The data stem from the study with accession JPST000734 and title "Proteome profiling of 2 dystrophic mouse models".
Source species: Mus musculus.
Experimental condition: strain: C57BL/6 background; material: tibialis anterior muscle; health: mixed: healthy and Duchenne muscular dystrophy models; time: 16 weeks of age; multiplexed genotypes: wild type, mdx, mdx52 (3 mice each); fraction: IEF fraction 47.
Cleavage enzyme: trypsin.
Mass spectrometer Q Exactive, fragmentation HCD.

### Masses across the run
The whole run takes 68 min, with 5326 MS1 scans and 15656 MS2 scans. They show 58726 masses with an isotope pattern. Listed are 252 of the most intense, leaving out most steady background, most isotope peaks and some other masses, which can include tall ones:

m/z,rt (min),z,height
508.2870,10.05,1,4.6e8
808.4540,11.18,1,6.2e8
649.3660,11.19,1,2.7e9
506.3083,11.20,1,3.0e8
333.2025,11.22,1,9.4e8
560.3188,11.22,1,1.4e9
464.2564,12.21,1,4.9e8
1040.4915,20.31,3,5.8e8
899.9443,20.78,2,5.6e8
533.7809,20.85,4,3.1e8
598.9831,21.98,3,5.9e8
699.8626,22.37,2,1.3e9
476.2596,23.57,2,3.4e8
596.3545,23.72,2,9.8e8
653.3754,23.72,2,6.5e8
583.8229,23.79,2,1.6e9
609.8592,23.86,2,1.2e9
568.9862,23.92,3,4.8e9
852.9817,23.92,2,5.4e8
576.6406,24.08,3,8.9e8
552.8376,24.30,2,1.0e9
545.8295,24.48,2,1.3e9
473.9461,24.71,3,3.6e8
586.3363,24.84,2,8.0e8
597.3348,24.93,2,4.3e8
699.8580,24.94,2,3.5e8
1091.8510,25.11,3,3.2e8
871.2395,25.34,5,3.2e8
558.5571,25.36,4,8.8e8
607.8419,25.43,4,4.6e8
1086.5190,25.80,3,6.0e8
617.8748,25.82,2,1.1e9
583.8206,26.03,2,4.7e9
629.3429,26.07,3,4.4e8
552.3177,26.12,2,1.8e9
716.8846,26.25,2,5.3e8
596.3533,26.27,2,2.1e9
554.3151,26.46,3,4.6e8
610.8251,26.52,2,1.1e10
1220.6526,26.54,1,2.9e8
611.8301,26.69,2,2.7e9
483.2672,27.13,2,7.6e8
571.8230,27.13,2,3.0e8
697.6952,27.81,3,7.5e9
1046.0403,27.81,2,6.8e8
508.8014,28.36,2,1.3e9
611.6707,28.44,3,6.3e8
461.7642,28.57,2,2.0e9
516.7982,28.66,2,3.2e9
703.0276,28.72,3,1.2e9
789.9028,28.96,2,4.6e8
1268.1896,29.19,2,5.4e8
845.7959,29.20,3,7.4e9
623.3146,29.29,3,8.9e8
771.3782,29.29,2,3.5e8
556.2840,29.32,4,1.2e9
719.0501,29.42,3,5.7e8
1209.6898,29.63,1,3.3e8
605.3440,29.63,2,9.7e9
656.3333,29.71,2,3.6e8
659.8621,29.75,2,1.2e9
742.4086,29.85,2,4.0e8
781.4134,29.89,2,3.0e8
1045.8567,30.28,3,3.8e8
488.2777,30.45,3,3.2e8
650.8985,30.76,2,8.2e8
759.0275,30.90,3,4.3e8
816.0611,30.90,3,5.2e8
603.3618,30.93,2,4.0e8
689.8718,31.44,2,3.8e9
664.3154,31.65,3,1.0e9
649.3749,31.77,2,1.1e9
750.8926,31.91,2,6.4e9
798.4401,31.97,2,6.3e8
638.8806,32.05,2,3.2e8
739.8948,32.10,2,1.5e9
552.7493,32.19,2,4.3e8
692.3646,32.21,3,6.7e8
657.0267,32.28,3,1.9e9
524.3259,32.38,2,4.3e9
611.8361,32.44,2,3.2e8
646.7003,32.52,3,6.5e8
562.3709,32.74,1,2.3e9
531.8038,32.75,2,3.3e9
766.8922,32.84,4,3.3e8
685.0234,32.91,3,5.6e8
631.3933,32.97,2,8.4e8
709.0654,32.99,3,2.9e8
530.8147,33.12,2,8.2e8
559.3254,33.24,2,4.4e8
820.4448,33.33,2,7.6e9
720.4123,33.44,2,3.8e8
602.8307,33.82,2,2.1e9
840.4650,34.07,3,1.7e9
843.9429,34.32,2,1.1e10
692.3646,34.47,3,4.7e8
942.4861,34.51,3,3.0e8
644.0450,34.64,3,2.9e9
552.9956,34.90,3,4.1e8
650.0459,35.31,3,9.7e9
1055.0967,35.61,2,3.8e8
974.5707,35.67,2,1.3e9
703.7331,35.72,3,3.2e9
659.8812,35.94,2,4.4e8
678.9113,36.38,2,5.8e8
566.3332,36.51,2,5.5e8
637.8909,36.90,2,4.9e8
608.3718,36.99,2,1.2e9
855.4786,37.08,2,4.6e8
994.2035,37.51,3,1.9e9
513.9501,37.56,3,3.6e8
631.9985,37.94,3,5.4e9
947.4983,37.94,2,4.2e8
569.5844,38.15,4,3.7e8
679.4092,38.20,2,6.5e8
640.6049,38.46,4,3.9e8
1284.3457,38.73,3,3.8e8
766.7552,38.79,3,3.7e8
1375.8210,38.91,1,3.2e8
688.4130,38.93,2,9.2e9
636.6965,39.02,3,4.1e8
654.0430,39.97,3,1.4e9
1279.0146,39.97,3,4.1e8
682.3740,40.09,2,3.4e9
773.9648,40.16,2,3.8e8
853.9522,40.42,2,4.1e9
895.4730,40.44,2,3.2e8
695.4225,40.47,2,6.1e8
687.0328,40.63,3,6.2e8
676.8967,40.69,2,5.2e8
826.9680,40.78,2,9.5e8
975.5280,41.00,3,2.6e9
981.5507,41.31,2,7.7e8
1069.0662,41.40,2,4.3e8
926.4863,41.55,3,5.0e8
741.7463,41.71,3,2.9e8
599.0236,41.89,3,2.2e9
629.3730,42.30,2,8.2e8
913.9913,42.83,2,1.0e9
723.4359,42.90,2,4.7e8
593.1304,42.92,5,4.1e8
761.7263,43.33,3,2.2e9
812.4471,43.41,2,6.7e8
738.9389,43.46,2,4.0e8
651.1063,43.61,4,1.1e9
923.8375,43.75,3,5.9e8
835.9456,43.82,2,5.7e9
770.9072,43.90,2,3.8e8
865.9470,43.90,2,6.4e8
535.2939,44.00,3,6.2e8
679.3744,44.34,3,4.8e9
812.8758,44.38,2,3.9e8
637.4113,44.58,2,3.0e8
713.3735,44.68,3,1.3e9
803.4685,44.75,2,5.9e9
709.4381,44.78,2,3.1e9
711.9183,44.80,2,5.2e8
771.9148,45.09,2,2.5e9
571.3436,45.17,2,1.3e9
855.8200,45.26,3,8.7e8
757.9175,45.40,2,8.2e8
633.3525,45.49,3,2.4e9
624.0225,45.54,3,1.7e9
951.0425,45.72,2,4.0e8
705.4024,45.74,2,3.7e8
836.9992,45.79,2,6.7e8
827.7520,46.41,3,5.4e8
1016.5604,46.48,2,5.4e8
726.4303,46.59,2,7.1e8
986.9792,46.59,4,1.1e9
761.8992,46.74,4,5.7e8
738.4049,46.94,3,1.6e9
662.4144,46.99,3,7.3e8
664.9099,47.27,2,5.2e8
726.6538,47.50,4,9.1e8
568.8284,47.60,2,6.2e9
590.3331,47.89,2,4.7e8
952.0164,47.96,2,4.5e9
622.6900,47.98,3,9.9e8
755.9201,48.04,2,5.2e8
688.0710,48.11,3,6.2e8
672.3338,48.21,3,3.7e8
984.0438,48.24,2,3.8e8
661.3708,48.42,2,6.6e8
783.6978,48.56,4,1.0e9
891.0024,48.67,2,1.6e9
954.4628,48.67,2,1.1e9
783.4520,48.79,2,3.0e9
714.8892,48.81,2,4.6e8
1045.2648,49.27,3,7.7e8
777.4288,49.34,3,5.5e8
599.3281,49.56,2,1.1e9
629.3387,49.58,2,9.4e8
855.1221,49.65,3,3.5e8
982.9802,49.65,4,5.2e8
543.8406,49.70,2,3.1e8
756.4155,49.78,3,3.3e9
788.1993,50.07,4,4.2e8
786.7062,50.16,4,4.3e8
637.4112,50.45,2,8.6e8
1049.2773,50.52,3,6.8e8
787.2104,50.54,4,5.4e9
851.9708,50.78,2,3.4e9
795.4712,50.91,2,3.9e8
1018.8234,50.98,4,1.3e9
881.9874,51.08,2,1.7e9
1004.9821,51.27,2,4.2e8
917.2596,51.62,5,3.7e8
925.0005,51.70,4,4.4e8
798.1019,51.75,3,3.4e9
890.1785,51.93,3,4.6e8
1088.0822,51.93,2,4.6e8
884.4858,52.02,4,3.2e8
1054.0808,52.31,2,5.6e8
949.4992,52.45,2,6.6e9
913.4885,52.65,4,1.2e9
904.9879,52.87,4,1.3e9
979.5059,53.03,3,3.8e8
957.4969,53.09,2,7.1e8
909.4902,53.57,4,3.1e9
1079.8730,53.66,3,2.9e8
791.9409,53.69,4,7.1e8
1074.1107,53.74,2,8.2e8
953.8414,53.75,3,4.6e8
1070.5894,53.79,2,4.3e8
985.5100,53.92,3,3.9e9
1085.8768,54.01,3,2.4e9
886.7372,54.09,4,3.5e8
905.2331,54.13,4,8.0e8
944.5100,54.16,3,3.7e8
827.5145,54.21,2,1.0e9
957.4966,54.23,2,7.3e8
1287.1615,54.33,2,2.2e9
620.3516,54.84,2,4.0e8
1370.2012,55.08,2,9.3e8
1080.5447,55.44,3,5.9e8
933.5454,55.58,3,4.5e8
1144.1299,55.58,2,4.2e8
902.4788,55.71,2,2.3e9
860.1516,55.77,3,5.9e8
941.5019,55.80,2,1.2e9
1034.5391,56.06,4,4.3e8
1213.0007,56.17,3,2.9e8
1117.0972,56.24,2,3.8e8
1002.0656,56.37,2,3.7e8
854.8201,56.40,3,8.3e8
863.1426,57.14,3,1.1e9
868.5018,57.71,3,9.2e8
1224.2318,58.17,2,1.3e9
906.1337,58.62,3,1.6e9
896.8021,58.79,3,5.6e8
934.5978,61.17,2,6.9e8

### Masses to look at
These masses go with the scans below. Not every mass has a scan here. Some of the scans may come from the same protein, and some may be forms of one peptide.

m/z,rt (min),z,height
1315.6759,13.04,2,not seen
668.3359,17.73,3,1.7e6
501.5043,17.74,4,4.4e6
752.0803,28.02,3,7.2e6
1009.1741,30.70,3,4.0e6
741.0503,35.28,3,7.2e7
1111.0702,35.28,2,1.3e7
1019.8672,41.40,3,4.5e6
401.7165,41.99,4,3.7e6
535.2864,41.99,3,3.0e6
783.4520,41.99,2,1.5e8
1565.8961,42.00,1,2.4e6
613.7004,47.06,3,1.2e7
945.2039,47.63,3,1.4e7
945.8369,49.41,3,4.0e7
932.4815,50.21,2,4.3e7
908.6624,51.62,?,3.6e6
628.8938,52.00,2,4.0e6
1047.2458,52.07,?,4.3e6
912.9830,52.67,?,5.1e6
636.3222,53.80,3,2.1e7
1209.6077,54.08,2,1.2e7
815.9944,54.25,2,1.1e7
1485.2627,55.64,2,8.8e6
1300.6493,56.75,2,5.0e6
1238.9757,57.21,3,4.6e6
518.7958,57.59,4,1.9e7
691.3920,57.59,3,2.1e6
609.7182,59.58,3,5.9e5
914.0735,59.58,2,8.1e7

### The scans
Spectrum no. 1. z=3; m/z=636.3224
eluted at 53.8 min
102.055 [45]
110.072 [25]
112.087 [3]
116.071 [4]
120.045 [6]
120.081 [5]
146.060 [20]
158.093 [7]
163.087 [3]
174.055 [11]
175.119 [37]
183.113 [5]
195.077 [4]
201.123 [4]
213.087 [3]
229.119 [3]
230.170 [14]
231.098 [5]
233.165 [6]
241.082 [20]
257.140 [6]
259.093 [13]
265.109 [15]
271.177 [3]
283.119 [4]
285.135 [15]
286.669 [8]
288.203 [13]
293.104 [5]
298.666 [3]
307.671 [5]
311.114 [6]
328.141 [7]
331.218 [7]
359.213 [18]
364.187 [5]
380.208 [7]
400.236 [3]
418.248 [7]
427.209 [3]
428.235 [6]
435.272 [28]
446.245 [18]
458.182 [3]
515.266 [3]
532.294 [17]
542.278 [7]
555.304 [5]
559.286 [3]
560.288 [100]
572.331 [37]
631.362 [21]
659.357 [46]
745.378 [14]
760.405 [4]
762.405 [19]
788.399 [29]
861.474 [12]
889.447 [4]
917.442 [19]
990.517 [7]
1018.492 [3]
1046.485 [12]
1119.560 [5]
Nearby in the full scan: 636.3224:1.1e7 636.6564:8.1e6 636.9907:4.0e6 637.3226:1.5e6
Likeliest peptide: [+229.1629]-ESNVEEEVW[+3.9949]HFLR
Assignment confidence: 0.90
Source protein: Inorganic pyrophosphatase 2, mitochondrial (Ppa2, Q91VM9)
Fragment ions: 560.288 b3; 659.357 b4; 102.055 immonium E; 572.331 y4; 175.119 y1; 788.399 b5; 435.272 y3; 110.072 immonium H; 631.362 a4; 241.082 EE-H2O internal; 762.405 y5; 917.442 b6; 359.213 b1; 446.245 b2; 532.294 a3; 285.135 HF internal; 230.170 intact tag; 745.378 y5-NH3; 288.203 y2; 259.093 EE internal; 1046.485 b7; 861.474 y6; 286.669 y4++; 990.517 y7; 542.278 b3-H2O; 418.248 a2; 158.093 y1-NH3; 331.218 a1; 328.141 W[+3.9949]H internal; 257.140 HF-CO internal; 428.235 b2-H2O; 555.304 y4-NH3; 231.098 EE-CO internal; 120.081 immonium F; 1119.560 y8; 760.405 a5; 889.447 a6; 201.123 VE-CO internal; 229.119 VE internal; 271.177 y2-NH3; 1018.492 a7; 427.209 VW[+3.9949]H internal; 112.087 immonium R-NH3

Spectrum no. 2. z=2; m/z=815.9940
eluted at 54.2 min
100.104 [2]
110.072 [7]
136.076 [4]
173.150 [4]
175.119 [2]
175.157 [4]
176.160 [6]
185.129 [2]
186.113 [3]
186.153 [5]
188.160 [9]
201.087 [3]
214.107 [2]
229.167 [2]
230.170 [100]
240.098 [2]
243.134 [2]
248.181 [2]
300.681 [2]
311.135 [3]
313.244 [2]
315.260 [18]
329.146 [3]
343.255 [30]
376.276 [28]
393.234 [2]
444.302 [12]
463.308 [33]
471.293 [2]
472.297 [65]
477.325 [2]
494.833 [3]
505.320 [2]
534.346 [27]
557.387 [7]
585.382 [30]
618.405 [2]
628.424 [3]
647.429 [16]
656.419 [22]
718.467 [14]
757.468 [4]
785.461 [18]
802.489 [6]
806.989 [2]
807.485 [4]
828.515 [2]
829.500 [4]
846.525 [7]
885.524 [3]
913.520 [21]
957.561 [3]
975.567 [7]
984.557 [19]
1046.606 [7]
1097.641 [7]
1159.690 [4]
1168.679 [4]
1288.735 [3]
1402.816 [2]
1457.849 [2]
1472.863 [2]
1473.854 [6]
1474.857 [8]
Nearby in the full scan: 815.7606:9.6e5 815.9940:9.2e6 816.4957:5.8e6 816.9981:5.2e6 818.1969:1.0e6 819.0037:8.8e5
Likeliest peptide: [+229.1629]-LELAEQALASK[+229.1629]
Assignment confidence: 0.99
Source protein: Optineurin (Optn, Q8K3K8)
Fragment ions: 230.170 intact tag; 472.297 b2; 463.308 y2; 343.255 b1; 585.382 b3; 376.276 y1; 534.346 y3; 656.419 b4; 913.520 b6; 984.557 b7; 315.260 a1; 785.461 b5; 647.429 y4; 718.467 y5; 444.302 a2; 1097.641 b8; 846.525 y6; 1046.606 y8; 975.567 y7; 557.387 a3; 1168.679 b9; 1159.690 y9; 829.500 y6-NH3; 757.468 a5; 807.485 precursor-NH3++; 1288.735 y10; 885.524 a6; 957.561 y7-H2O; 201.087 AE internal; 311.135 AEQ-H2O internal; 628.424 a4; 329.146 AEQ internal; 185.129 LA internal; 828.515 y6-H2O; 806.989 precursor-H2O++; 243.134 EL internal

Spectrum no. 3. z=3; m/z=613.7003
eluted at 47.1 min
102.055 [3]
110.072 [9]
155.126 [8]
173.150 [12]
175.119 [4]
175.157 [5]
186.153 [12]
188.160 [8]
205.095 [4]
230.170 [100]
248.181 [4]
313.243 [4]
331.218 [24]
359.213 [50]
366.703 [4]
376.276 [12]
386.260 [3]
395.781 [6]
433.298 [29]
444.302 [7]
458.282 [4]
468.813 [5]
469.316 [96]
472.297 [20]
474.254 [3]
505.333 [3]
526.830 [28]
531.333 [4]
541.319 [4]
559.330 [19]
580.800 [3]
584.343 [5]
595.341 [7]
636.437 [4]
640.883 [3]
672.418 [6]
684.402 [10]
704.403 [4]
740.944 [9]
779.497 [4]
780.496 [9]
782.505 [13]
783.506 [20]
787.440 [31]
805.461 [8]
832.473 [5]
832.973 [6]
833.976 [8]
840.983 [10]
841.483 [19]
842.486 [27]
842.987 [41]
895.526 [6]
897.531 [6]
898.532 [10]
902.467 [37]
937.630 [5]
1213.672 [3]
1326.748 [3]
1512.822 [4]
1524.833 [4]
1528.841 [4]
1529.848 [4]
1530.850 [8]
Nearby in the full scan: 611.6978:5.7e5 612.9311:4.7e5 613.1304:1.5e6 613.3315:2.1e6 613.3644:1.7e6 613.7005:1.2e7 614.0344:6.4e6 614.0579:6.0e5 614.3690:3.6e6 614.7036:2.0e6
Likeliest peptide: [+229.1629]-ELSLDDFK[+229.1629]GK[+229.1629]
Assignment confidence: 0.99
Source protein: Thioredoxin-dependent peroxide reductase, mitochondrial (Prdx3, P20108)
Fragment ions: 230.170 intact tag; 469.316 y4++; 359.213 b1; 902.467 b6; 787.440 b5; 433.298 y2; 526.830 y5++; 331.218 a1; 472.297 b2; 559.330 b3; 376.276 y1; 684.402 y8++; 740.944 y9++; 444.302 a2; 395.781 y3++; 672.418 b4; 584.343 y6++; 937.630 y4; 541.319 b3-H2O; 531.333 a3; 102.055 immonium E; 505.333 FK[+229.1629] internal; 640.883 y7++

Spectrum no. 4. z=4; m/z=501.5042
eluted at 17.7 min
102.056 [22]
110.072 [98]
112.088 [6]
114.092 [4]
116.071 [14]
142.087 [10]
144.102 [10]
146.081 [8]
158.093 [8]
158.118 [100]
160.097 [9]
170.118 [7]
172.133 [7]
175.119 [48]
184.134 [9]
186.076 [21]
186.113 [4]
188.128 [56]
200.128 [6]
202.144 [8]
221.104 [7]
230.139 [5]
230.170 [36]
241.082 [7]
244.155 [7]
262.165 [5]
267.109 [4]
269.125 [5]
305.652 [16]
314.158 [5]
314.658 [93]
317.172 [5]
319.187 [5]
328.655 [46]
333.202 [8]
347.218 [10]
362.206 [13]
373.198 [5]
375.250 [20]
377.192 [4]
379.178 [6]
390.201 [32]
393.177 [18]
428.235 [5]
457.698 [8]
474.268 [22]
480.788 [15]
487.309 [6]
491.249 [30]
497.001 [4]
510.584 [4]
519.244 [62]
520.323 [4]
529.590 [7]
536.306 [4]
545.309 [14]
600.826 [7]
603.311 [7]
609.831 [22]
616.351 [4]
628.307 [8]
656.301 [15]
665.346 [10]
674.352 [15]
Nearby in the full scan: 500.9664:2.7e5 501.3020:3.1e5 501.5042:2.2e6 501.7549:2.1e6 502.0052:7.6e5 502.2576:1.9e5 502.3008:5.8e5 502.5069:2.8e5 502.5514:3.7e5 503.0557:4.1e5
Likeliest peptide: [+229.1629]-C[+57.0215]EHEEEK[+229.1629]EGLER
Assignment confidence: 0.99
Source protein: Rab3 GTPase-activating protein catalytic subunit (Rab3gap1, Q80UJ7)
Fragment ions: 110.072 immonium H; 519.244 b2; 175.119 y1; 328.655 b3++; 230.170 intact tag; 390.201 b1; 491.249 a2; 102.056 immonium E; 474.268 y4; 609.831 y8++; 393.177 b4++; 674.352 y9++; 480.788 y6++; 656.301 b3; 545.309 y7++; 362.206 a1; 665.346 y9-H2O++; 158.093 y1-NH3; 628.307 a3; 457.698 b5++; 603.311 y5; 529.590 b9+++; 600.826 y8-H2O++; 112.088 immonium R-NH3; 487.309 EK[+229.1629] internal; 267.109 EH internal; 510.584 b8+++; 536.306 y7-H2O++; 616.351 EEK[+229.1629] internal; 497.001 precursor-H2O++++

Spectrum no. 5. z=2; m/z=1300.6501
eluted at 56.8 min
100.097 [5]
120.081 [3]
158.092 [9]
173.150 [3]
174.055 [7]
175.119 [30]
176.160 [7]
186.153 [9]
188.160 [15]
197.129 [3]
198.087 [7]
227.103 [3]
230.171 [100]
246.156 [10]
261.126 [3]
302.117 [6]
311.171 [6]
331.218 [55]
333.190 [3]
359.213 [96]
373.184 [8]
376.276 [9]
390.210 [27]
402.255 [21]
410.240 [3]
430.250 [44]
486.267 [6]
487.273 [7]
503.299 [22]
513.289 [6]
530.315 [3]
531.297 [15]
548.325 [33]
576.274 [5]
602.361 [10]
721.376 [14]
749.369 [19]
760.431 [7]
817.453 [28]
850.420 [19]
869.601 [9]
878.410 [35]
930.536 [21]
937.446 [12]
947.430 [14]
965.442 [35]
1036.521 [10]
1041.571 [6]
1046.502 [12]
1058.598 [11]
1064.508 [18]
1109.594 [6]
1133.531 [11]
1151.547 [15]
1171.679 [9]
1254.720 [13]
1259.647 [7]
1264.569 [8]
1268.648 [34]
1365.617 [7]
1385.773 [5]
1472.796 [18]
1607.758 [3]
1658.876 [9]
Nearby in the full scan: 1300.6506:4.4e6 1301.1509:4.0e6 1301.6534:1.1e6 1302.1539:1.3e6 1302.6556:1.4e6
Likeliest peptide: [+229.1629]-EATW[+31.9898]ESVSMM[+15.9949]LQLGGTVIGSAR
Assignment confidence: 0.80
Other candidates: [+229.1629]-EATW[+31.9898]ESVSM[+15.9949]MLQLGGTVIGSAR (0.10)
The fragments leave the site open.
Source protein: ATP-dependent 6-phosphofructokinase, muscle type (Pfkm, P47857)
Fragment ions under the best match: 230.171 intact tag; 359.213 b1; 331.218 a1; 430.250 b2; 965.442 b6; 878.410 b5; 1268.648 precursor-CH4SO++; 175.119 y1; 817.453 y9; 390.210 y4; 503.299 y5; 930.536 y10; 402.255 a2; 749.369 b4; 850.420 a5; 1472.796 y15-CH4SO; 1064.508 b7; 531.297 b3; 1151.547 b8; 947.430 b6-H2O; 721.376 a4; 1254.720 y13-CH4SO; 937.446 a6; 1046.502 b7-H2O; 1133.531 b8-H2O; 1058.598 y11; 1036.521 a7; 246.156 y2; 602.361 y6; 158.092 y1-NH3; 1171.679 y12; 1264.569 b9-H2O; 373.184 y4-NH3; 1365.617 b10-CH4SO; 760.431 y8; 486.267 y5-NH3; 1041.571 y11-NH3; 513.289 b3-H2O; 261.126 M[+15.9949]L internal; 333.190 y3

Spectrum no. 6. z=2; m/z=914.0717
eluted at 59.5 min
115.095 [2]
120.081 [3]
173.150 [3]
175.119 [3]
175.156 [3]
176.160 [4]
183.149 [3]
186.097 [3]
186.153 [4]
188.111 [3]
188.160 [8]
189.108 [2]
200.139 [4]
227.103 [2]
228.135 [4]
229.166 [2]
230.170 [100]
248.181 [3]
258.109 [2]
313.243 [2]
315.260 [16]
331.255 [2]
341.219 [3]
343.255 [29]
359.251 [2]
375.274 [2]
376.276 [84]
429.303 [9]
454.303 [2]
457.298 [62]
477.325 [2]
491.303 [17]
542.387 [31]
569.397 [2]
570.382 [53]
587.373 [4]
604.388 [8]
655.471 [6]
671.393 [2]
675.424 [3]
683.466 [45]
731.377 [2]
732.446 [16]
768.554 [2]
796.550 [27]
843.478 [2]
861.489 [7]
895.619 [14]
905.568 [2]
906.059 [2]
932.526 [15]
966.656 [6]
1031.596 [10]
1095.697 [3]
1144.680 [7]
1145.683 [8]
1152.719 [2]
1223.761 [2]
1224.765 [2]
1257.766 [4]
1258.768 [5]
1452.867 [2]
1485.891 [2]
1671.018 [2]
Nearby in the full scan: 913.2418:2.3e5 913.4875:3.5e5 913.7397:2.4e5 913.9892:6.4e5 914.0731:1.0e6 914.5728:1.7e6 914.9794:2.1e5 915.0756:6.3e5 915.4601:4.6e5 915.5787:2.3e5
Likeliest peptide: [+229.1629]-LNIIIVAEGAIDK[+229.1629]
Assignment confidence: 0.99
Source protein: ATP-dependent 6-phosphofructokinase, muscle type (Pfkm, P47857)
Fragment ions: 230.170 intact tag; 376.276 y1; 457.298 b2; 570.382 b3; 683.466 b4; 542.387 a3; 343.255 b1; 796.550 b5; 491.303 y2; 315.260 a1; 732.446 y5; 932.526 y7; 895.619 b6; 1031.596 y8; 429.303 a2; 1145.683 y9 M+1; 604.388 y3; 1144.680 y9; 861.489 y6; 966.656 b7; 655.471 a4; 1258.768 y10 M+1; 1257.766 y10; 228.135 NI internal; 200.139 NI-CO internal; 675.424 y4; 1095.697 b8; 341.219 NII internal; 768.554 a5; 359.251 y1-NH3; 1152.719 b9; 843.478 y6-H2O; 1224.765 b10 M+1; 258.109 AEG internal; 1223.761 b10; 454.303 NIII internal

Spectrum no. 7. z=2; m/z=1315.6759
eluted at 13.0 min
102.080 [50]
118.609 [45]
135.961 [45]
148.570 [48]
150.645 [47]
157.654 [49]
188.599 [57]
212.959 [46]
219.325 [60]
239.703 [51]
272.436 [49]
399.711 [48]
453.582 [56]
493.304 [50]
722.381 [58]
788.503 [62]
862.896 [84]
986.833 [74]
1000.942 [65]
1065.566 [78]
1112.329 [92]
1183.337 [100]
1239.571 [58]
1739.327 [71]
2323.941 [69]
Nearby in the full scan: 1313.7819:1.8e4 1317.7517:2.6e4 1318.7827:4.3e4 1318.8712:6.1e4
Likeliest peptide: none found

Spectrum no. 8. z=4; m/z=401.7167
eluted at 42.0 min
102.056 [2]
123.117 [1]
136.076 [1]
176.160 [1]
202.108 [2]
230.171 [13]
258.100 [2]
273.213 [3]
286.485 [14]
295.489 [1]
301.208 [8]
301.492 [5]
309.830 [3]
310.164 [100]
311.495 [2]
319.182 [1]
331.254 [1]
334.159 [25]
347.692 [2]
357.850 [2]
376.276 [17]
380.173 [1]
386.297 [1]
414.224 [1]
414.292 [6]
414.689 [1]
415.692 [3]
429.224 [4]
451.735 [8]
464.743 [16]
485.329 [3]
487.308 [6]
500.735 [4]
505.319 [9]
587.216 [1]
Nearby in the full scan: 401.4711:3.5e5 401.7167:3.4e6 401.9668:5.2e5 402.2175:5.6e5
Likeliest peptide: [+229.1629]-ALAAAGYDVEK[+229.1629], carrying a calcium ion in place of two protons (+37.947 Da) at an undetermined site
Assignment confidence: 0.90
Source protein: Histone H1.2 (H1-2, P15864) (or a close relative)
Fragment ions: 376.276 y1; 230.171 intact tag; 505.319 y2; 301.208 b1; 487.308 y2-H2O; 414.292 b2; 485.329 b3; 273.213 a1; 102.056 immonium E; 386.297 a2; 136.076 immonium Y

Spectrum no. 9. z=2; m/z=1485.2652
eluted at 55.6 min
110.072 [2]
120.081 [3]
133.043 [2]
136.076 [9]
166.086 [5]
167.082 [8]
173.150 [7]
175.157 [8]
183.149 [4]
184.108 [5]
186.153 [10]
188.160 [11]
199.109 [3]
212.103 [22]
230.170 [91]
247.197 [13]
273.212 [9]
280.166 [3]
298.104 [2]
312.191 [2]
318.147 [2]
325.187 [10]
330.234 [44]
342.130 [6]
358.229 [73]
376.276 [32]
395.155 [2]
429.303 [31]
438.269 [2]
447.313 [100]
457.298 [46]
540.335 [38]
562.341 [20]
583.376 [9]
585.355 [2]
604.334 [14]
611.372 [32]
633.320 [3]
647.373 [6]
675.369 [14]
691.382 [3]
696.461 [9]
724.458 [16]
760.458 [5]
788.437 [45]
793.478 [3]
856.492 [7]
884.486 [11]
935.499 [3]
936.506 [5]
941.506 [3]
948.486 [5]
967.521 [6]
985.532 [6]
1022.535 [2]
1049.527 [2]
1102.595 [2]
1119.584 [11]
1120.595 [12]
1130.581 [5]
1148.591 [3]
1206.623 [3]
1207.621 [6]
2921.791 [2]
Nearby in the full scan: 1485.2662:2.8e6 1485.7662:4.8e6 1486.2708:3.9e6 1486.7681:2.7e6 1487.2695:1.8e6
Likeliest peptide: [+229.1629]-QVM[+15.9949]ALC[+57.0215]TYPNLLNSPSFPEDAK[+229.1629]
Assignment confidence: 0.99
Source protein: Alanine aminotransferase 2 (Gpt2, Q8BGT5)
Fragment ions: 447.313 y2; 230.170 intact tag; 358.229 b1; 457.298 b2; 788.437 y5; 330.234 a1; 540.335 b3-CH4SO; 611.372 b4-CH4SO; 376.276 y1; 429.303 a2; 212.103 PN internal; 562.341 y3; 724.458 b5-CH4SO; 675.369 b4; 604.334 b3; 1120.595 y8 M+1; 884.486 b6-CH4SO; 1119.584 y8; 325.187 PNL internal; 136.076 immonium Y; 985.532 b7-CH4SO; 342.130 PED internal; 647.373 a4; 948.486 b6; 184.108 PN-CO internal; 935.499 y6; 120.081 immonium F; 691.382 y4; 1148.591 b8-CH4SO; 1206.623 y9; 1022.535 y7; 133.043 immonium C(cam); 438.269 PNLL internal; 1049.527 b7; 318.147 VM[+15.9949]A internal

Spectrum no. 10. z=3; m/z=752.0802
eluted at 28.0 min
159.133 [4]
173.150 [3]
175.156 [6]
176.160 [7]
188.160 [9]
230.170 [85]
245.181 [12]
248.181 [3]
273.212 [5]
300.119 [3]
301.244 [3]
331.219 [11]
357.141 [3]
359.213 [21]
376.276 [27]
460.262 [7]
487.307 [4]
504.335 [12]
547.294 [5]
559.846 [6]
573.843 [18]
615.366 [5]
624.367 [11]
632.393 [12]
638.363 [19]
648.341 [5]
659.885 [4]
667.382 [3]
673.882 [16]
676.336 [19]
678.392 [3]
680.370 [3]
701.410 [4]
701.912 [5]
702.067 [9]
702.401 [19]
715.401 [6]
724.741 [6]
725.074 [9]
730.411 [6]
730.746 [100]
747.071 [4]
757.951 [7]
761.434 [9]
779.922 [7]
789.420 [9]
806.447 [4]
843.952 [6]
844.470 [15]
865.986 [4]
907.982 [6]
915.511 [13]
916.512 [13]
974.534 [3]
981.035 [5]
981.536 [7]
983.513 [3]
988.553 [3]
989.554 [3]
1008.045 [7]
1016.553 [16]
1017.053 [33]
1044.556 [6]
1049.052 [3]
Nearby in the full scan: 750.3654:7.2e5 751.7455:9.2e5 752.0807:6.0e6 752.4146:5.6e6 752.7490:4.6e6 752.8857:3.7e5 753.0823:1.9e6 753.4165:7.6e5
Likeliest peptide: [+229.1629]-ETSELK[+229.1629]EAM[+15.9949]EQQK[+229.1629]
Assignment confidence: 0.99
Source protein: Ribosome-binding protein 1 (Rrbp1, Q99PL5)
Fragment ions: 730.746 precursor-CH4SO+++; 230.170 intact tag; 376.276 y1; 359.213 b1; 638.363 b7++; 676.336 b4; 573.843 b6++; 673.882 b8++; 844.470 y5-CH4SO; 916.512 y6-CH4SO M+1; 915.511 y6-CH4SO; 632.393 y3; 504.335 y2; 331.219 a1; 789.420 b5; 761.434 y4; 460.262 b2; 1044.556 y7-CH4SO; 615.366 y3-NH3; 648.341 a4; 547.294 b3; 487.307 y2-NH3

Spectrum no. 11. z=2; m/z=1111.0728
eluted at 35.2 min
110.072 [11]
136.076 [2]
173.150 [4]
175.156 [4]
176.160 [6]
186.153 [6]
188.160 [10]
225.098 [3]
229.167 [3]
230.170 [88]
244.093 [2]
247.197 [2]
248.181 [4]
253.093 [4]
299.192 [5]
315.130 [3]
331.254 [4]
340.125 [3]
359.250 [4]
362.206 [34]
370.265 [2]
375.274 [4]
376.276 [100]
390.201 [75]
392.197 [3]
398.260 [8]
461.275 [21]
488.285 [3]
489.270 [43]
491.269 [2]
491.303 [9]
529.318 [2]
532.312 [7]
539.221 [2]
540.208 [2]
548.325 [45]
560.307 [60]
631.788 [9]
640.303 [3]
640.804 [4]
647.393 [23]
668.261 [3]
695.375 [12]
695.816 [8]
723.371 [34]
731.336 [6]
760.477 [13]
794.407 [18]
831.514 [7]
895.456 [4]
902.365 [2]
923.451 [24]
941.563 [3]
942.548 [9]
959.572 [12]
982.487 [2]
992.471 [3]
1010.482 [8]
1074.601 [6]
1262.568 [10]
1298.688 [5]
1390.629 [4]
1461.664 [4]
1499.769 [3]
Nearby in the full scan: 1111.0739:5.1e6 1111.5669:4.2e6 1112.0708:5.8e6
Likeliest peptide: [+229.1629]-C[+57.0215]VAYAESHDQALVGDK[+229.1629]
Assignment confidence: 0.99
Source protein: 1,4-alpha-glucan-branching enzyme (Gbe1, Q9D6Y9)
Fragment ions: 376.276 y1; 230.170 intact tag; 390.201 b1; 560.307 b3; 548.325 y3; 489.270 b2; 362.206 a1; 723.371 b4; 923.451 b6; 647.393 y4; 461.275 a2; 794.407 b5; 760.477 y5; 695.375 a4; 959.572 y7; 110.072 immonium H; 1262.568 b9; 942.548 y7-NH3; 631.788 b9++; 491.303 y2; 1010.482 b7; 695.816 b10++; 532.312 a3; 831.514 y6; 731.336 b11++; 1074.601 y8; 1298.688 y10; 895.456 a6; 253.093 HD internal; 1461.664 b11; 1390.629 b10; 359.250 y1-NH3; 992.471 b7-H2O; 225.098 SH internal; 315.130 DQA internal; 340.125 SHD internal; 941.563 y7-H2O; 982.487 a7; 244.093 DQ internal; 136.076 immonium Y

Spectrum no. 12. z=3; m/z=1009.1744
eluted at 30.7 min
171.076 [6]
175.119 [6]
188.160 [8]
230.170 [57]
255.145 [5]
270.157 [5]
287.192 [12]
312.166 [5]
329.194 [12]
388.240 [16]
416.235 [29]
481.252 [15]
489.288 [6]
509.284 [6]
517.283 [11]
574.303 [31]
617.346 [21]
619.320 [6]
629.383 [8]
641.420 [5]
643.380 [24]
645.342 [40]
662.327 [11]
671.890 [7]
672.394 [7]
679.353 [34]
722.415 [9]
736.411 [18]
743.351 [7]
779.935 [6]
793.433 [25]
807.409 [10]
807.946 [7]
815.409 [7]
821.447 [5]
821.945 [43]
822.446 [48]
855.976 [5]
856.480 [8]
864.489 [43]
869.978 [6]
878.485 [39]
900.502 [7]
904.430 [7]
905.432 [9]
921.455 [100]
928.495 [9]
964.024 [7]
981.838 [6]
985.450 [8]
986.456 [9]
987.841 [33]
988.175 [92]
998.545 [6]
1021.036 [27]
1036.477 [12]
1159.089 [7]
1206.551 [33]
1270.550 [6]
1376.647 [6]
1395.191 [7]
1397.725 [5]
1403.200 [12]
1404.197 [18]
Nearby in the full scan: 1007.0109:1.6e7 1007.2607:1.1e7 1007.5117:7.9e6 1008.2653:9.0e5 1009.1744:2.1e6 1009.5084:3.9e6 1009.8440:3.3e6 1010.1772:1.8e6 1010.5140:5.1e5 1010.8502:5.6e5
Likeliest peptide: [+229.1629]-GETGAP[+15.9949]GLK[+229.1629]GENGLP[+15.9949]GDNGAP[+15.9949]GPM[+15.9949]GPR
Assignment confidence: 0.60
Other candidates: [+229.1629]-GETGAP[+15.9949]GLK[+229.1629]GENGLP[+15.9949]GDNGAP[+15.9949]GP[+15.9949]MGPR (0.10)
The fragments leave the site open.
Source protein: Collagen alpha-1(III) chain (Col3a1, P08121), if the peptide is right
Fragment ions under the best match: 921.455 y10-CH4SO; 988.175 precursor-CH4SO+++ M+1; 230.170 intact tag; 822.446 b13++ M+1; 821.945 b13++; 645.342 b5; 878.485 b14++; 679.353 y7-CH4SO; 1206.551 y13-CH4SO; 987.841 precursor-CH4SO+++; 574.303 b4; 416.235 b2; 1021.036 b17++; 793.433 b12++; 643.380 b9++; 617.346 a5; 736.411 b11++; 388.240 a2; 287.192 b1; 1036.477 y11-CH4SO; 329.194 y3; 517.283 b3; 807.409 y9-CH4SO; 986.456 y10 M+1; 928.495 b8; 985.450 y10; 743.351 y7; 900.502 a8; 815.409 b7; 672.394 b10++ M+1; 671.890 b10++; 1270.550 y13; 175.119 y1; 489.288 a3; 509.284 y5-CH4SO; 869.978 b14-NH3++; 255.145 y2-NH3; 312.166 y3-NH3; 641.420 P[+15.9949]GLK[+229.1629] internal

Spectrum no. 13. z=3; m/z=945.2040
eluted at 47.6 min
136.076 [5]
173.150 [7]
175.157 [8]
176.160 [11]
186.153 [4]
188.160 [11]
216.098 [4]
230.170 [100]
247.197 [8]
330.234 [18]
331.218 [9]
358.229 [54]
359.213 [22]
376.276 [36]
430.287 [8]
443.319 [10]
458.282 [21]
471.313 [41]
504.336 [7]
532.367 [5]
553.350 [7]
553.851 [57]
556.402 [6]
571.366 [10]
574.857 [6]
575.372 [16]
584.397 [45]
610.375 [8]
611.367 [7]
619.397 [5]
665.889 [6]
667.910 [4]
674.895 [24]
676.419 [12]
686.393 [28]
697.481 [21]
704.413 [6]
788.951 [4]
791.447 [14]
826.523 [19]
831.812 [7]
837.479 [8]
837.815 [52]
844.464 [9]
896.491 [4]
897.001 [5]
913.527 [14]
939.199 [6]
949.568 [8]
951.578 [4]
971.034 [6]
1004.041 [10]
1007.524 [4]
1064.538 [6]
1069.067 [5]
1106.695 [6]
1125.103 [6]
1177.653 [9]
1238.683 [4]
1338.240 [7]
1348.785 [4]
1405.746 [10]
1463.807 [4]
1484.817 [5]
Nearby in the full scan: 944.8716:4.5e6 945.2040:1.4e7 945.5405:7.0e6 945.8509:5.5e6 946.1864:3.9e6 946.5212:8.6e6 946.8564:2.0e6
Likeliest peptide: [+229.1629]-QLLLESQSQLDEAK[+229.1629]SEAQK[+229.1629] isolated at M+1
Assignment confidence: 0.99
Source protein: Ribosome-binding protein 1 (Rrbp1, Q99PL5)
Fragment ions: 230.170 intact tag; 358.229 b1; 584.397 b3; 471.313 b2; 376.276 y1; 674.895 y8++; 697.481 b4; 826.523 b5; 330.234 a1; 575.372 y3; 791.447 y5; 443.319 a2; 1004.041 y14++; 844.464 y11-NH3++; 610.375 y7++; 504.336 y2; 704.413 y4; 665.889 y8-H2O++; 939.199 precursor-NH3+++; 574.857 y6++; 556.402 a3; 1125.103 y16++; 1484.817 b11; 896.491 y12++; 788.951 y10++; 1463.807 y9; 1348.785 y8; 216.098 SQ internal

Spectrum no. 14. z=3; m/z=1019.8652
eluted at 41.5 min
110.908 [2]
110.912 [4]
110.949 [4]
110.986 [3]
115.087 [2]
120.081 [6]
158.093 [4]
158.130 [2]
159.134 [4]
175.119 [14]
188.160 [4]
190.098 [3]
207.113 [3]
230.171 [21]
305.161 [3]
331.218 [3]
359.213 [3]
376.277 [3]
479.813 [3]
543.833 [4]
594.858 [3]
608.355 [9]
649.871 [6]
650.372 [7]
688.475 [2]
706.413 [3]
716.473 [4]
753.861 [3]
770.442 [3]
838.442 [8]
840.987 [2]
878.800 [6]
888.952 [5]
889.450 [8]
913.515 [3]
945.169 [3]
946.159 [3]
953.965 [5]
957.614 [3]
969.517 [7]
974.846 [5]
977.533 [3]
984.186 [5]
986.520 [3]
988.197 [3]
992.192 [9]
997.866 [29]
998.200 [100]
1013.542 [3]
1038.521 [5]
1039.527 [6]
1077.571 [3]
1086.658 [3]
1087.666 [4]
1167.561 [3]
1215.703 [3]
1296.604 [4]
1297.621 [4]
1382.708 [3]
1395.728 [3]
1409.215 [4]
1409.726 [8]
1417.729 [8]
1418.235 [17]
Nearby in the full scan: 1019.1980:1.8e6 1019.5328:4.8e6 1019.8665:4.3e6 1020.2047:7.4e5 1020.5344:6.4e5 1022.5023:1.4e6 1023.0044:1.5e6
Likeliest peptide: [+229.1629]-EK[+229.1629]LQEEM[+15.9949]LQREEAESTLQSFR isolated at M+2
Assignment confidence: 0.95
Source protein: Vimentin (Vim, P20152)
Fragment ions: 998.200 precursor-CH4SO+++ M+1; 997.866 precursor-CH4SO+++; 230.171 intact tag; 175.119 y1; 608.355 b6++; 838.442 y7; 120.081 immonium F; 1039.527 y9 M+1; 1038.521 y9; 1087.666 b5 M+1; 543.833 b5++; 158.093 y1-NH3; 716.473 b2; 1296.604 y11; 331.218 a1; 359.213 b1; 1086.658 b5; 1167.561 y10; 1215.703 b6; 305.161 y2-NH3; 957.614 b4; 688.475 a2

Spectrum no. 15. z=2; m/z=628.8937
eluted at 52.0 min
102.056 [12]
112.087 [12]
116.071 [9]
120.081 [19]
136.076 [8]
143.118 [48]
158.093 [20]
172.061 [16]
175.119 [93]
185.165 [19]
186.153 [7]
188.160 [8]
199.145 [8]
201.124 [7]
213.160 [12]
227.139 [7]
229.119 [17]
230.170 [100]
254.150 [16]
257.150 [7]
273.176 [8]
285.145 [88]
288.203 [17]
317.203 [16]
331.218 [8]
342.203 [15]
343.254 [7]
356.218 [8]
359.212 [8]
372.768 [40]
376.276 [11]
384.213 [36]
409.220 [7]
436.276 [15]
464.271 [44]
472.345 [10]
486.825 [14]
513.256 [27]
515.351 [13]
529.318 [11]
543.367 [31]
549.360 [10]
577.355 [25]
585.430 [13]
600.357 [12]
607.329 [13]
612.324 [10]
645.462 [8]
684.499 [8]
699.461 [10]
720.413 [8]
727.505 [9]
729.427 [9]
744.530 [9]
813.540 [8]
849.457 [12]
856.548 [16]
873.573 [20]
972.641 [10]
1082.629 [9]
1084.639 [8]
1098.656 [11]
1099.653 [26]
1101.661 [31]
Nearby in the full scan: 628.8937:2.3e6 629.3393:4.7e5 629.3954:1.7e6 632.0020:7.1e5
Likeliest peptide: [+42.0106]-ELVEVLK[+229.1629]R
Assignment confidence: 0.99
Source protein: NADH dehydrogenase [ubiquinone] 1 alpha subcomplex subunit 12 (Ndufa12, Q7TMF3)
Fragment ions: 230.170 intact tag; 175.119 y1; 285.145 b2; 372.768 y4++; 384.213 b3; 543.367 y7++; 513.256 b4; 873.573 y5; 158.093 y1-NH3; 185.165 LV-CO internal; 229.119 VE internal; 856.548 y5-NH3; 172.061 b1; 342.203 LVE internal; 486.825 y6++; 515.351 y2-NH3; 102.056 immonium E; 112.087 immonium R-NH3; 213.160 LV internal; 972.641 y6; 699.461 EVLK[+229.1629] internal; 612.324 b5; 744.530 y4; 727.505 y4-NH3; 356.218 a3; 645.462 y3; 257.150 a2; 201.124 VE-CO internal

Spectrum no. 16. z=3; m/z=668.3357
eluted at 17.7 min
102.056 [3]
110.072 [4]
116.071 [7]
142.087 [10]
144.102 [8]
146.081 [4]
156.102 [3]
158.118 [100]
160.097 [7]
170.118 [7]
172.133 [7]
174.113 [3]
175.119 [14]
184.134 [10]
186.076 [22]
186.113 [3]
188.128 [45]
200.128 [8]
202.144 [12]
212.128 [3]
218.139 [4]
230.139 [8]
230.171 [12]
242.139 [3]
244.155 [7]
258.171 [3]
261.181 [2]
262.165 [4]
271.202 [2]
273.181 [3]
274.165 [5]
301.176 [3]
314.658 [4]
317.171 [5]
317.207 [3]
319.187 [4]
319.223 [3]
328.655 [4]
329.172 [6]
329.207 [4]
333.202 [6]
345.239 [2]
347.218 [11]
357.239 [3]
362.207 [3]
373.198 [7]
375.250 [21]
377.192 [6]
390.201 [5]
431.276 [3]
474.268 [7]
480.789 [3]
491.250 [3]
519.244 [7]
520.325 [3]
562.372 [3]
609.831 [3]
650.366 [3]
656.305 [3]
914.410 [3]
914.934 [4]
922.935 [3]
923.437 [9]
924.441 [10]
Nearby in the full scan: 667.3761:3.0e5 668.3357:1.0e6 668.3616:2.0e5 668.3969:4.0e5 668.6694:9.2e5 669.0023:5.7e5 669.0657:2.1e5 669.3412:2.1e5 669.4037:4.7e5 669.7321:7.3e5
Same neutral mass as scan 4, at another charge and at about the same time. Shared peaks include that scan's b1, b2, b3, b3++, y1, y4, y6++ and y8++.
Likeliest peptide: [+229.1629]-C[+57.0215]EHEEEK[+229.1629]EGLER
Assignment confidence: 0.90
Source protein: Rab3 GTPase-activating protein catalytic subunit (Rab3gap1, Q80UJ7)
Fragment ions: 175.119 y1; 230.171 intact tag; 519.244 b2; 474.268 y4; 390.201 b1; 110.072 immonium H; 328.655 b3++; 102.056 immonium E; 656.305 b3; 362.207 a1; 491.250 a2; 480.789 y6++; 609.831 y8++

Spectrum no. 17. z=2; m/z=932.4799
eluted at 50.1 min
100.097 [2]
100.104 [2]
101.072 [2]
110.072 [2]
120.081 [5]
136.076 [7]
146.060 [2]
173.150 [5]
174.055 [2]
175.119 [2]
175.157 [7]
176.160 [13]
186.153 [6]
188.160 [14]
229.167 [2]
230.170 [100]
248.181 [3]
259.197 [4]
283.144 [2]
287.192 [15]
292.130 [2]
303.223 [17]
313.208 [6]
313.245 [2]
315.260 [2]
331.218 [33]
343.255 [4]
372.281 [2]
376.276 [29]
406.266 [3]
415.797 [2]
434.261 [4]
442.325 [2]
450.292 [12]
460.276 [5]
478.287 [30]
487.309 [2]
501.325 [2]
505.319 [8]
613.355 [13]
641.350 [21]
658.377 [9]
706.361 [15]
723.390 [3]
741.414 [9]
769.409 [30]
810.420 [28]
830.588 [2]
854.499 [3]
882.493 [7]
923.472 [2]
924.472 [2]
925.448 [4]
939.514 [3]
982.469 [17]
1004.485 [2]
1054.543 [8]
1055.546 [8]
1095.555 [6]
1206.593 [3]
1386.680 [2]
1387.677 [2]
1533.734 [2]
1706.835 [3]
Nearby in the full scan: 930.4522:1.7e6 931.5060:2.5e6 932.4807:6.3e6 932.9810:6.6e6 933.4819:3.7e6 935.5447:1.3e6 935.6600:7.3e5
Likeliest peptide: [+229.1629]-TFYQIGDSW[+31.9898]EK[+229.1629]
Assignment confidence: 0.90
Source protein: Fibronectin (Fn1, P11276)
Fragment ions: 230.170 intact tag; 331.218 b1; 769.409 b4; 478.287 b2; 376.276 y1; 810.420 y4; 641.350 b3; 982.469 y6; 303.223 a1; 706.361 y3-NH3; 613.355 a3; 450.292 a2; 741.414 a4; 505.319 y2; 1055.546 b7 M+1; 1054.543 b7; 882.493 b5; 136.076 immonium Y; 1095.555 y7; 120.081 immonium F; 460.276 b2-H2O; 925.448 y5; 723.390 y3; 854.499 a5; 1206.593 y8-NH3; 939.514 b6; 1387.677 y9 M+1; 101.072 immonium Q; 1386.680 y9; 923.472 precursor-H2O++; 292.130 YQ internal; 1533.734 y10; 487.309 y2-H2O

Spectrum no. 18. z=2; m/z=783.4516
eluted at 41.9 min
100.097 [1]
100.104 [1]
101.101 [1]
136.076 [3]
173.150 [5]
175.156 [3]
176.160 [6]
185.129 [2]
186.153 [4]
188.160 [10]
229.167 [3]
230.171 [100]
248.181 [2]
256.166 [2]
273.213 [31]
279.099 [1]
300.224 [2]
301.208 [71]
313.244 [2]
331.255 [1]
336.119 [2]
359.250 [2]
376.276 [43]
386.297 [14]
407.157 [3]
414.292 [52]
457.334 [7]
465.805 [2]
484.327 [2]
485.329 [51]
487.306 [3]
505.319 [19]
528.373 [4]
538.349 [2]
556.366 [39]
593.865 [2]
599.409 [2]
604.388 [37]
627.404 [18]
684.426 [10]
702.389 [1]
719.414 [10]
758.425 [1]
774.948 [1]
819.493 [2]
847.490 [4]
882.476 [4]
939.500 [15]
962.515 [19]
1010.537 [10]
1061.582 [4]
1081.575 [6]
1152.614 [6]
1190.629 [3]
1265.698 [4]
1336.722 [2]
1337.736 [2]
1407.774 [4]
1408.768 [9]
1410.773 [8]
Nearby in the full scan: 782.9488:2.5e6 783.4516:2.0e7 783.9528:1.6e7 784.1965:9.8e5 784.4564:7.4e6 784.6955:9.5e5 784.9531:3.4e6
Compared with scan 8, the neutral mass is about 37.95 Da lighter. Recurring here: scan 8's b1, b2, b3, y1 and y2.
Likeliest peptide: [+229.1629]-ALAAAGYDVEK[+229.1629]
Assignment confidence: 0.99
Source protein: Histone H1.2 (H1-2, P15864) (or a close relative)
Fragment ions: 230.171 intact tag; 301.208 b1; 414.292 b2; 485.329 b3; 376.276 y1; 556.366 b4; 604.388 y3; 273.213 a1; 962.515 b8; 505.319 y2; 627.404 b5; 939.500 y6; 386.297 a2; 719.414 y4; 1010.537 y7; 684.426 b6; 457.334 a3; 1152.614 y9; 1081.575 y8; 882.476 y5; 1265.698 y10; 847.490 b7; 528.373 a4; 1061.582 b9; 136.076 immonium Y; 407.157 AGYD internal; 487.306 y2-H2O; 1190.629 b10; 336.119 GYD internal; 819.493 a7; 185.129 LA internal; 599.409 a5; 256.166 LAA internal; 359.250 y1-NH3; 702.389 y4-NH3; 279.099 YD internal

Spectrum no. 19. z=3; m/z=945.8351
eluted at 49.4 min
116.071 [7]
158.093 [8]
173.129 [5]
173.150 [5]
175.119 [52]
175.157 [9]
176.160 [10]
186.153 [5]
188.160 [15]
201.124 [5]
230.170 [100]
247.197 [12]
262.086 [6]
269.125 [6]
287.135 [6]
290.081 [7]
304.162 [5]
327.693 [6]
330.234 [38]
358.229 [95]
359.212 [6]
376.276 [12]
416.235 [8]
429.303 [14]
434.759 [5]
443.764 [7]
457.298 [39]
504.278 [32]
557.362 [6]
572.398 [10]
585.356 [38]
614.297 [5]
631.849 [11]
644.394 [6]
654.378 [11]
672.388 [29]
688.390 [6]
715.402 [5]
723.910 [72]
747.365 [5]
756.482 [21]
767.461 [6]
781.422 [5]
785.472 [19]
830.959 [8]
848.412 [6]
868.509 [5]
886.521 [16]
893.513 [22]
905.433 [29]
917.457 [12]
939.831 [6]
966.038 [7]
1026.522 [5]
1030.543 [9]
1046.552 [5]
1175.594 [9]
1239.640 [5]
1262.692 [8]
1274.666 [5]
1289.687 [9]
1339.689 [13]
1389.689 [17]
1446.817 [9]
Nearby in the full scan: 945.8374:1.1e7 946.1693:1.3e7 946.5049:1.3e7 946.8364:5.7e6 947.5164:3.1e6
Likeliest peptide: [+229.1629]-QVQSLTC[+57.0215]EVDALK[+229.1629]GTNESLER
Assignment confidence: 0.99
Source protein: Vimentin (Vim, P20152)
Fragment ions: 230.170 intact tag; 358.229 b1; 723.910 y11++; 175.119 y1; 457.298 b2; 585.356 b3; 330.234 a1; 504.278 y4; 672.388 b4; 905.433 y8; 785.472 b5; 1389.689 b10; 886.521 b6; 429.303 a2; 654.378 b4-H2O; 631.849 y9++; 1446.817 y11; 1175.594 b8; 158.093 y1-NH3; 1262.692 y9; 830.959 y13++; 966.038 b13++; 290.081 C[+57.0215]E internal; 939.831 precursor-H2O+++; 767.461 b5-H2O; 644.394 a4; 287.135 y2-NH3; 557.362 a3; 688.390 y10++; 262.086 TC[+57.0215] internal; 848.412 y7; 173.129 SL-CO internal; 747.365 y6; 1239.640 y20++; 715.402 y11-NH3++; 868.509 b6-H2O; 1274.666 b9; 304.162 y2; 781.422 y12++; 201.124 SL internal; 1046.552 b7

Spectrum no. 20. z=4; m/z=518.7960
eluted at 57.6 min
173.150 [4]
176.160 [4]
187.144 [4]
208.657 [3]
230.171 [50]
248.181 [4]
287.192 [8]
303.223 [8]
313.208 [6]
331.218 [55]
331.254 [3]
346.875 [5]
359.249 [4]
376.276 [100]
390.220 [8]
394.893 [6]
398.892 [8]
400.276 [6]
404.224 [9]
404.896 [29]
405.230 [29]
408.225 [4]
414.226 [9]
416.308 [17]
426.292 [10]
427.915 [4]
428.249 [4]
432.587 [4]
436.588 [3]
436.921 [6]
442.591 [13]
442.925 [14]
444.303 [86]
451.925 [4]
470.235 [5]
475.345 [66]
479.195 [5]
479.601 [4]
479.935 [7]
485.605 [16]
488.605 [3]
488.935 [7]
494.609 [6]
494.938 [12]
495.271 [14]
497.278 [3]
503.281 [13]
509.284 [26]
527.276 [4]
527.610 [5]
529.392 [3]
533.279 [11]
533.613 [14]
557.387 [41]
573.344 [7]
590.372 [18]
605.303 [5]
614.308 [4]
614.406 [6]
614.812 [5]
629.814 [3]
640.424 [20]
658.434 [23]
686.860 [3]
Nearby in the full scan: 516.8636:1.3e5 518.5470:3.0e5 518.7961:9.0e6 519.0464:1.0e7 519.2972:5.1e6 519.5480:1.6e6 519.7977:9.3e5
Likeliest peptide: [+229.1629]-TILTLTGVSSLEDVK[+229.1629] with a calcium ion in place of two protons (+37.947 Da); the site is not settled
Assignment confidence: 0.90
Source protein: Glycerol-3-phosphate phosphatase (Pgp, Q8CHP8)
Fragment ions: 376.276 y1; 444.303 b2; 475.345 y2; 331.218 b1; 230.171 intact tag; 557.387 b3; 658.434 b4; 640.424 b4-H2O; 590.372 y3; 416.308 a2; 426.292 b2-H2O; 303.223 a1; 573.344 y3-NH3; 470.235 y6-H2O++; 359.249 y1-NH3; 529.392 a3

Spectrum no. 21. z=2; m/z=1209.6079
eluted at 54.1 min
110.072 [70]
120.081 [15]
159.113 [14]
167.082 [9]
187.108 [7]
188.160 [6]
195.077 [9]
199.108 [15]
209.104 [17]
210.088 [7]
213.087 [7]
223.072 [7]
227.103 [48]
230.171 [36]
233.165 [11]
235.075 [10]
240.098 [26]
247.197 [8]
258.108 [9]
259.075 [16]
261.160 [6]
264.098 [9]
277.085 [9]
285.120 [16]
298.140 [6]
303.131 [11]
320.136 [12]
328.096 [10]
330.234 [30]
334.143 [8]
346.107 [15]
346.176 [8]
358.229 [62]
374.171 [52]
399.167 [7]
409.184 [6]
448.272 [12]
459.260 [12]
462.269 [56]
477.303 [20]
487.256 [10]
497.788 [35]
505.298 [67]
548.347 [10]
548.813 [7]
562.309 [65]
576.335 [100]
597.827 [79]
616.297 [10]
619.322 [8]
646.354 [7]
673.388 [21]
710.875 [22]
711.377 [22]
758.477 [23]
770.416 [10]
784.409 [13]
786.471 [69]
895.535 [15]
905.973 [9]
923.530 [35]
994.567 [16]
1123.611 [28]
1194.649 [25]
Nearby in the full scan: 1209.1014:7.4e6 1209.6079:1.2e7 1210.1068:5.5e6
Likeliest peptide: [+229.1629]-QFAPIHAEAPEFIEM[+15.9949]SVEQ
Assignment confidence: 0.90
Source protein: ATP synthase F(1) complex catalytic subunit beta, mitochondrial (Atp5f1b, P56480)
Fragment ions: 576.335 b3; 597.827 b9++; 110.072 immonium H; 786.471 b5; 505.298 b2; 358.229 b1; 374.171 PEF internal; 227.103 PE internal; 230.171 intact tag; 923.530 b6; 330.234 a1; 1123.611 b8; 1194.649 b9; 758.477 a5; 711.377 b11++ M+1; 710.875 b11++; 673.388 b4; 477.303 a2; 209.104 HA internal; 994.567 b7; 259.075 EM[+15.9949]-H2O internal; 895.535 a6; 120.081 immonium F; 199.108 PE-CO internal; 159.113 SV-CO internal; 784.409 b12++; 233.165 FI-CO internal; 616.297 PEFIE internal; 487.256 PEFI internal; 235.075 M[+15.9949]S internal; 258.108 y2-H2O; 277.085 EM[+15.9949] internal; 334.143 M[+15.9949]SV internal; 619.322 PIHAEA internal; 646.354 b10++; 187.108 SV internal; 261.160 FI internal; 298.140 EAP internal; 409.184 HAEA internal

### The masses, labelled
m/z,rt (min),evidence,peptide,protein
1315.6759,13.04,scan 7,unassigned,-
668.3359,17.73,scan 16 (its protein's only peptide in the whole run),[+229.1629]-C[+57.0215]EHEEEK[+229.1629]EGLER,Rab3gap1 (rests on one peptide)
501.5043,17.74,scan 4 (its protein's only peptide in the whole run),[+229.1629]-C[+57.0215]EHEEEK[+229.1629]EGLER,Rab3gap1 (rests on one peptide)
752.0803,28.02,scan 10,[+229.1629]-ETSELK[+229.1629]EAM[+15.9949]EQQK[+229.1629],Rrbp1
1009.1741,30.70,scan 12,[+229.1629]-GETGAP[+15.9949]GLK[+229.1629]GENGLP[+15.9949]GDNGAP[+15.9949]GPM[+15.9949]GPR (uncertain),"Col3a1, if the peptide is right"
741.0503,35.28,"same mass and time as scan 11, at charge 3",[+229.1629]-C[+57.0215]VAYAESHDQALVGDK[+229.1629],Gbe1
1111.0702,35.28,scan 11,[+229.1629]-C[+57.0215]VAYAESHDQALVGDK[+229.1629],Gbe1
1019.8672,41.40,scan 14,[+229.1629]-EK[+229.1629]LQEEM[+15.9949]LQREEAESTLQSFR isolated at M+2,Vim
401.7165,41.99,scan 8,"[+229.1629]-ALAAAGYDVEK[+229.1629] and a calcium ion in place of two protons (+37.947 Da), position not fixed by the fragments",H1-2 (or a close relative)
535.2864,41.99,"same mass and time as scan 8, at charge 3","[+229.1629]-ALAAAGYDVEK[+229.1629], carrying a calcium ion in place of two protons (+37.947 Da) at an undetermined site",H1-2 (or a close relative)
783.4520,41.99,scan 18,[+229.1629]-ALAAAGYDVEK[+229.1629],H1-2 (or a close relative)
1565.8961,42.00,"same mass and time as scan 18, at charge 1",[+229.1629]-ALAAAGYDVEK[+229.1629],H1-2 (or a close relative)
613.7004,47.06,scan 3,[+229.1629]-ELSLDDFK[+229.1629]GK[+229.1629],Prdx3
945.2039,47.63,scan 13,[+229.1629]-QLLLESQSQLDEAK[+229.1629]SEAQK[+229.1629] isolated at M+1,Rrbp1
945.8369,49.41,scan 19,[+229.1629]-QVQSLTC[+57.0215]EVDALK[+229.1629]GTNESLER,Vim
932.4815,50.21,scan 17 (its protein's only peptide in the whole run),[+229.1629]-TFYQIGDSW[+31.9898]EK[+229.1629],Fn1 (rests on one peptide)
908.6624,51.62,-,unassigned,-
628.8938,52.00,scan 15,[+42.0106]-ELVEVLK[+229.1629]R,Ndufa12
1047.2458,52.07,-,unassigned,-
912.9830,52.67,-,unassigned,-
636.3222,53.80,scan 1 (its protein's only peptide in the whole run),[+229.1629]-ESNVEEEVW[+3.9949]HFLR,Ppa2 (rests on one peptide)
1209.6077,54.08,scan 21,[+229.1629]-QFAPIHAEAPEFIEM[+15.9949]SVEQ,Atp5f1b
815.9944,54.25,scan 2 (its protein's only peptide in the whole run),[+229.1629]-LELAEQALASK[+229.1629],Optn (rests on one peptide)
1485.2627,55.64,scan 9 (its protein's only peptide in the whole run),[+229.1629]-QVM[+15.9949]ALC[+57.0215]TYPNLLNSPSFPEDAK[+229.1629],Gpt2 (rests on one peptide)
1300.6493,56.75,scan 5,[+229.1629]-EATW[+31.9898]ESVSMM[+15.9949]LQLGGTVIGSAR (site uncertain),Pfkm
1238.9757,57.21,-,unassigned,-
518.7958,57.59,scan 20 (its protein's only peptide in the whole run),[+229.1629]-TILTLTGVSSLEDVK[+229.1629] with a calcium ion in place of two protons (+37.947 Da); the site is not settled,Pgp (rests on one peptide)
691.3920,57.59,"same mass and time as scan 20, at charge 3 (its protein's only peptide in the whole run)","[+229.1629]-TILTLTGVSSLEDVK[+229.1629], carrying a calcium ion in place of two protons (+37.947 Da) at an undetermined site",Pgp (rests on one peptide)
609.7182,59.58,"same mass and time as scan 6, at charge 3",[+229.1629]-LNIIIVAEGAIDK[+229.1629],Pfkm
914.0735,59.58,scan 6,[+229.1629]-LNIIIVAEGAIDK[+229.1629],Pfkm

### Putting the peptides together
- Scans 5 and 6: 2 peptides of ATP-dependent 6-phosphofructokinase, muscle type (Pfkm, P47857). These scans cover residues 67-88 and 257-269 of its 780 residues.
- Scans 10 and 13: 2 peptides of Ribosome-binding protein 1 (Rrbp1, Q99PL5). These scans cover residues 1202-1214 and 1427-1445 of its 1605 residues.
- Scans 14 and 19: 2 peptides of Vimentin (Vim, P20152). These scans cover residues 187-207 and 322-342 of its 466 residues.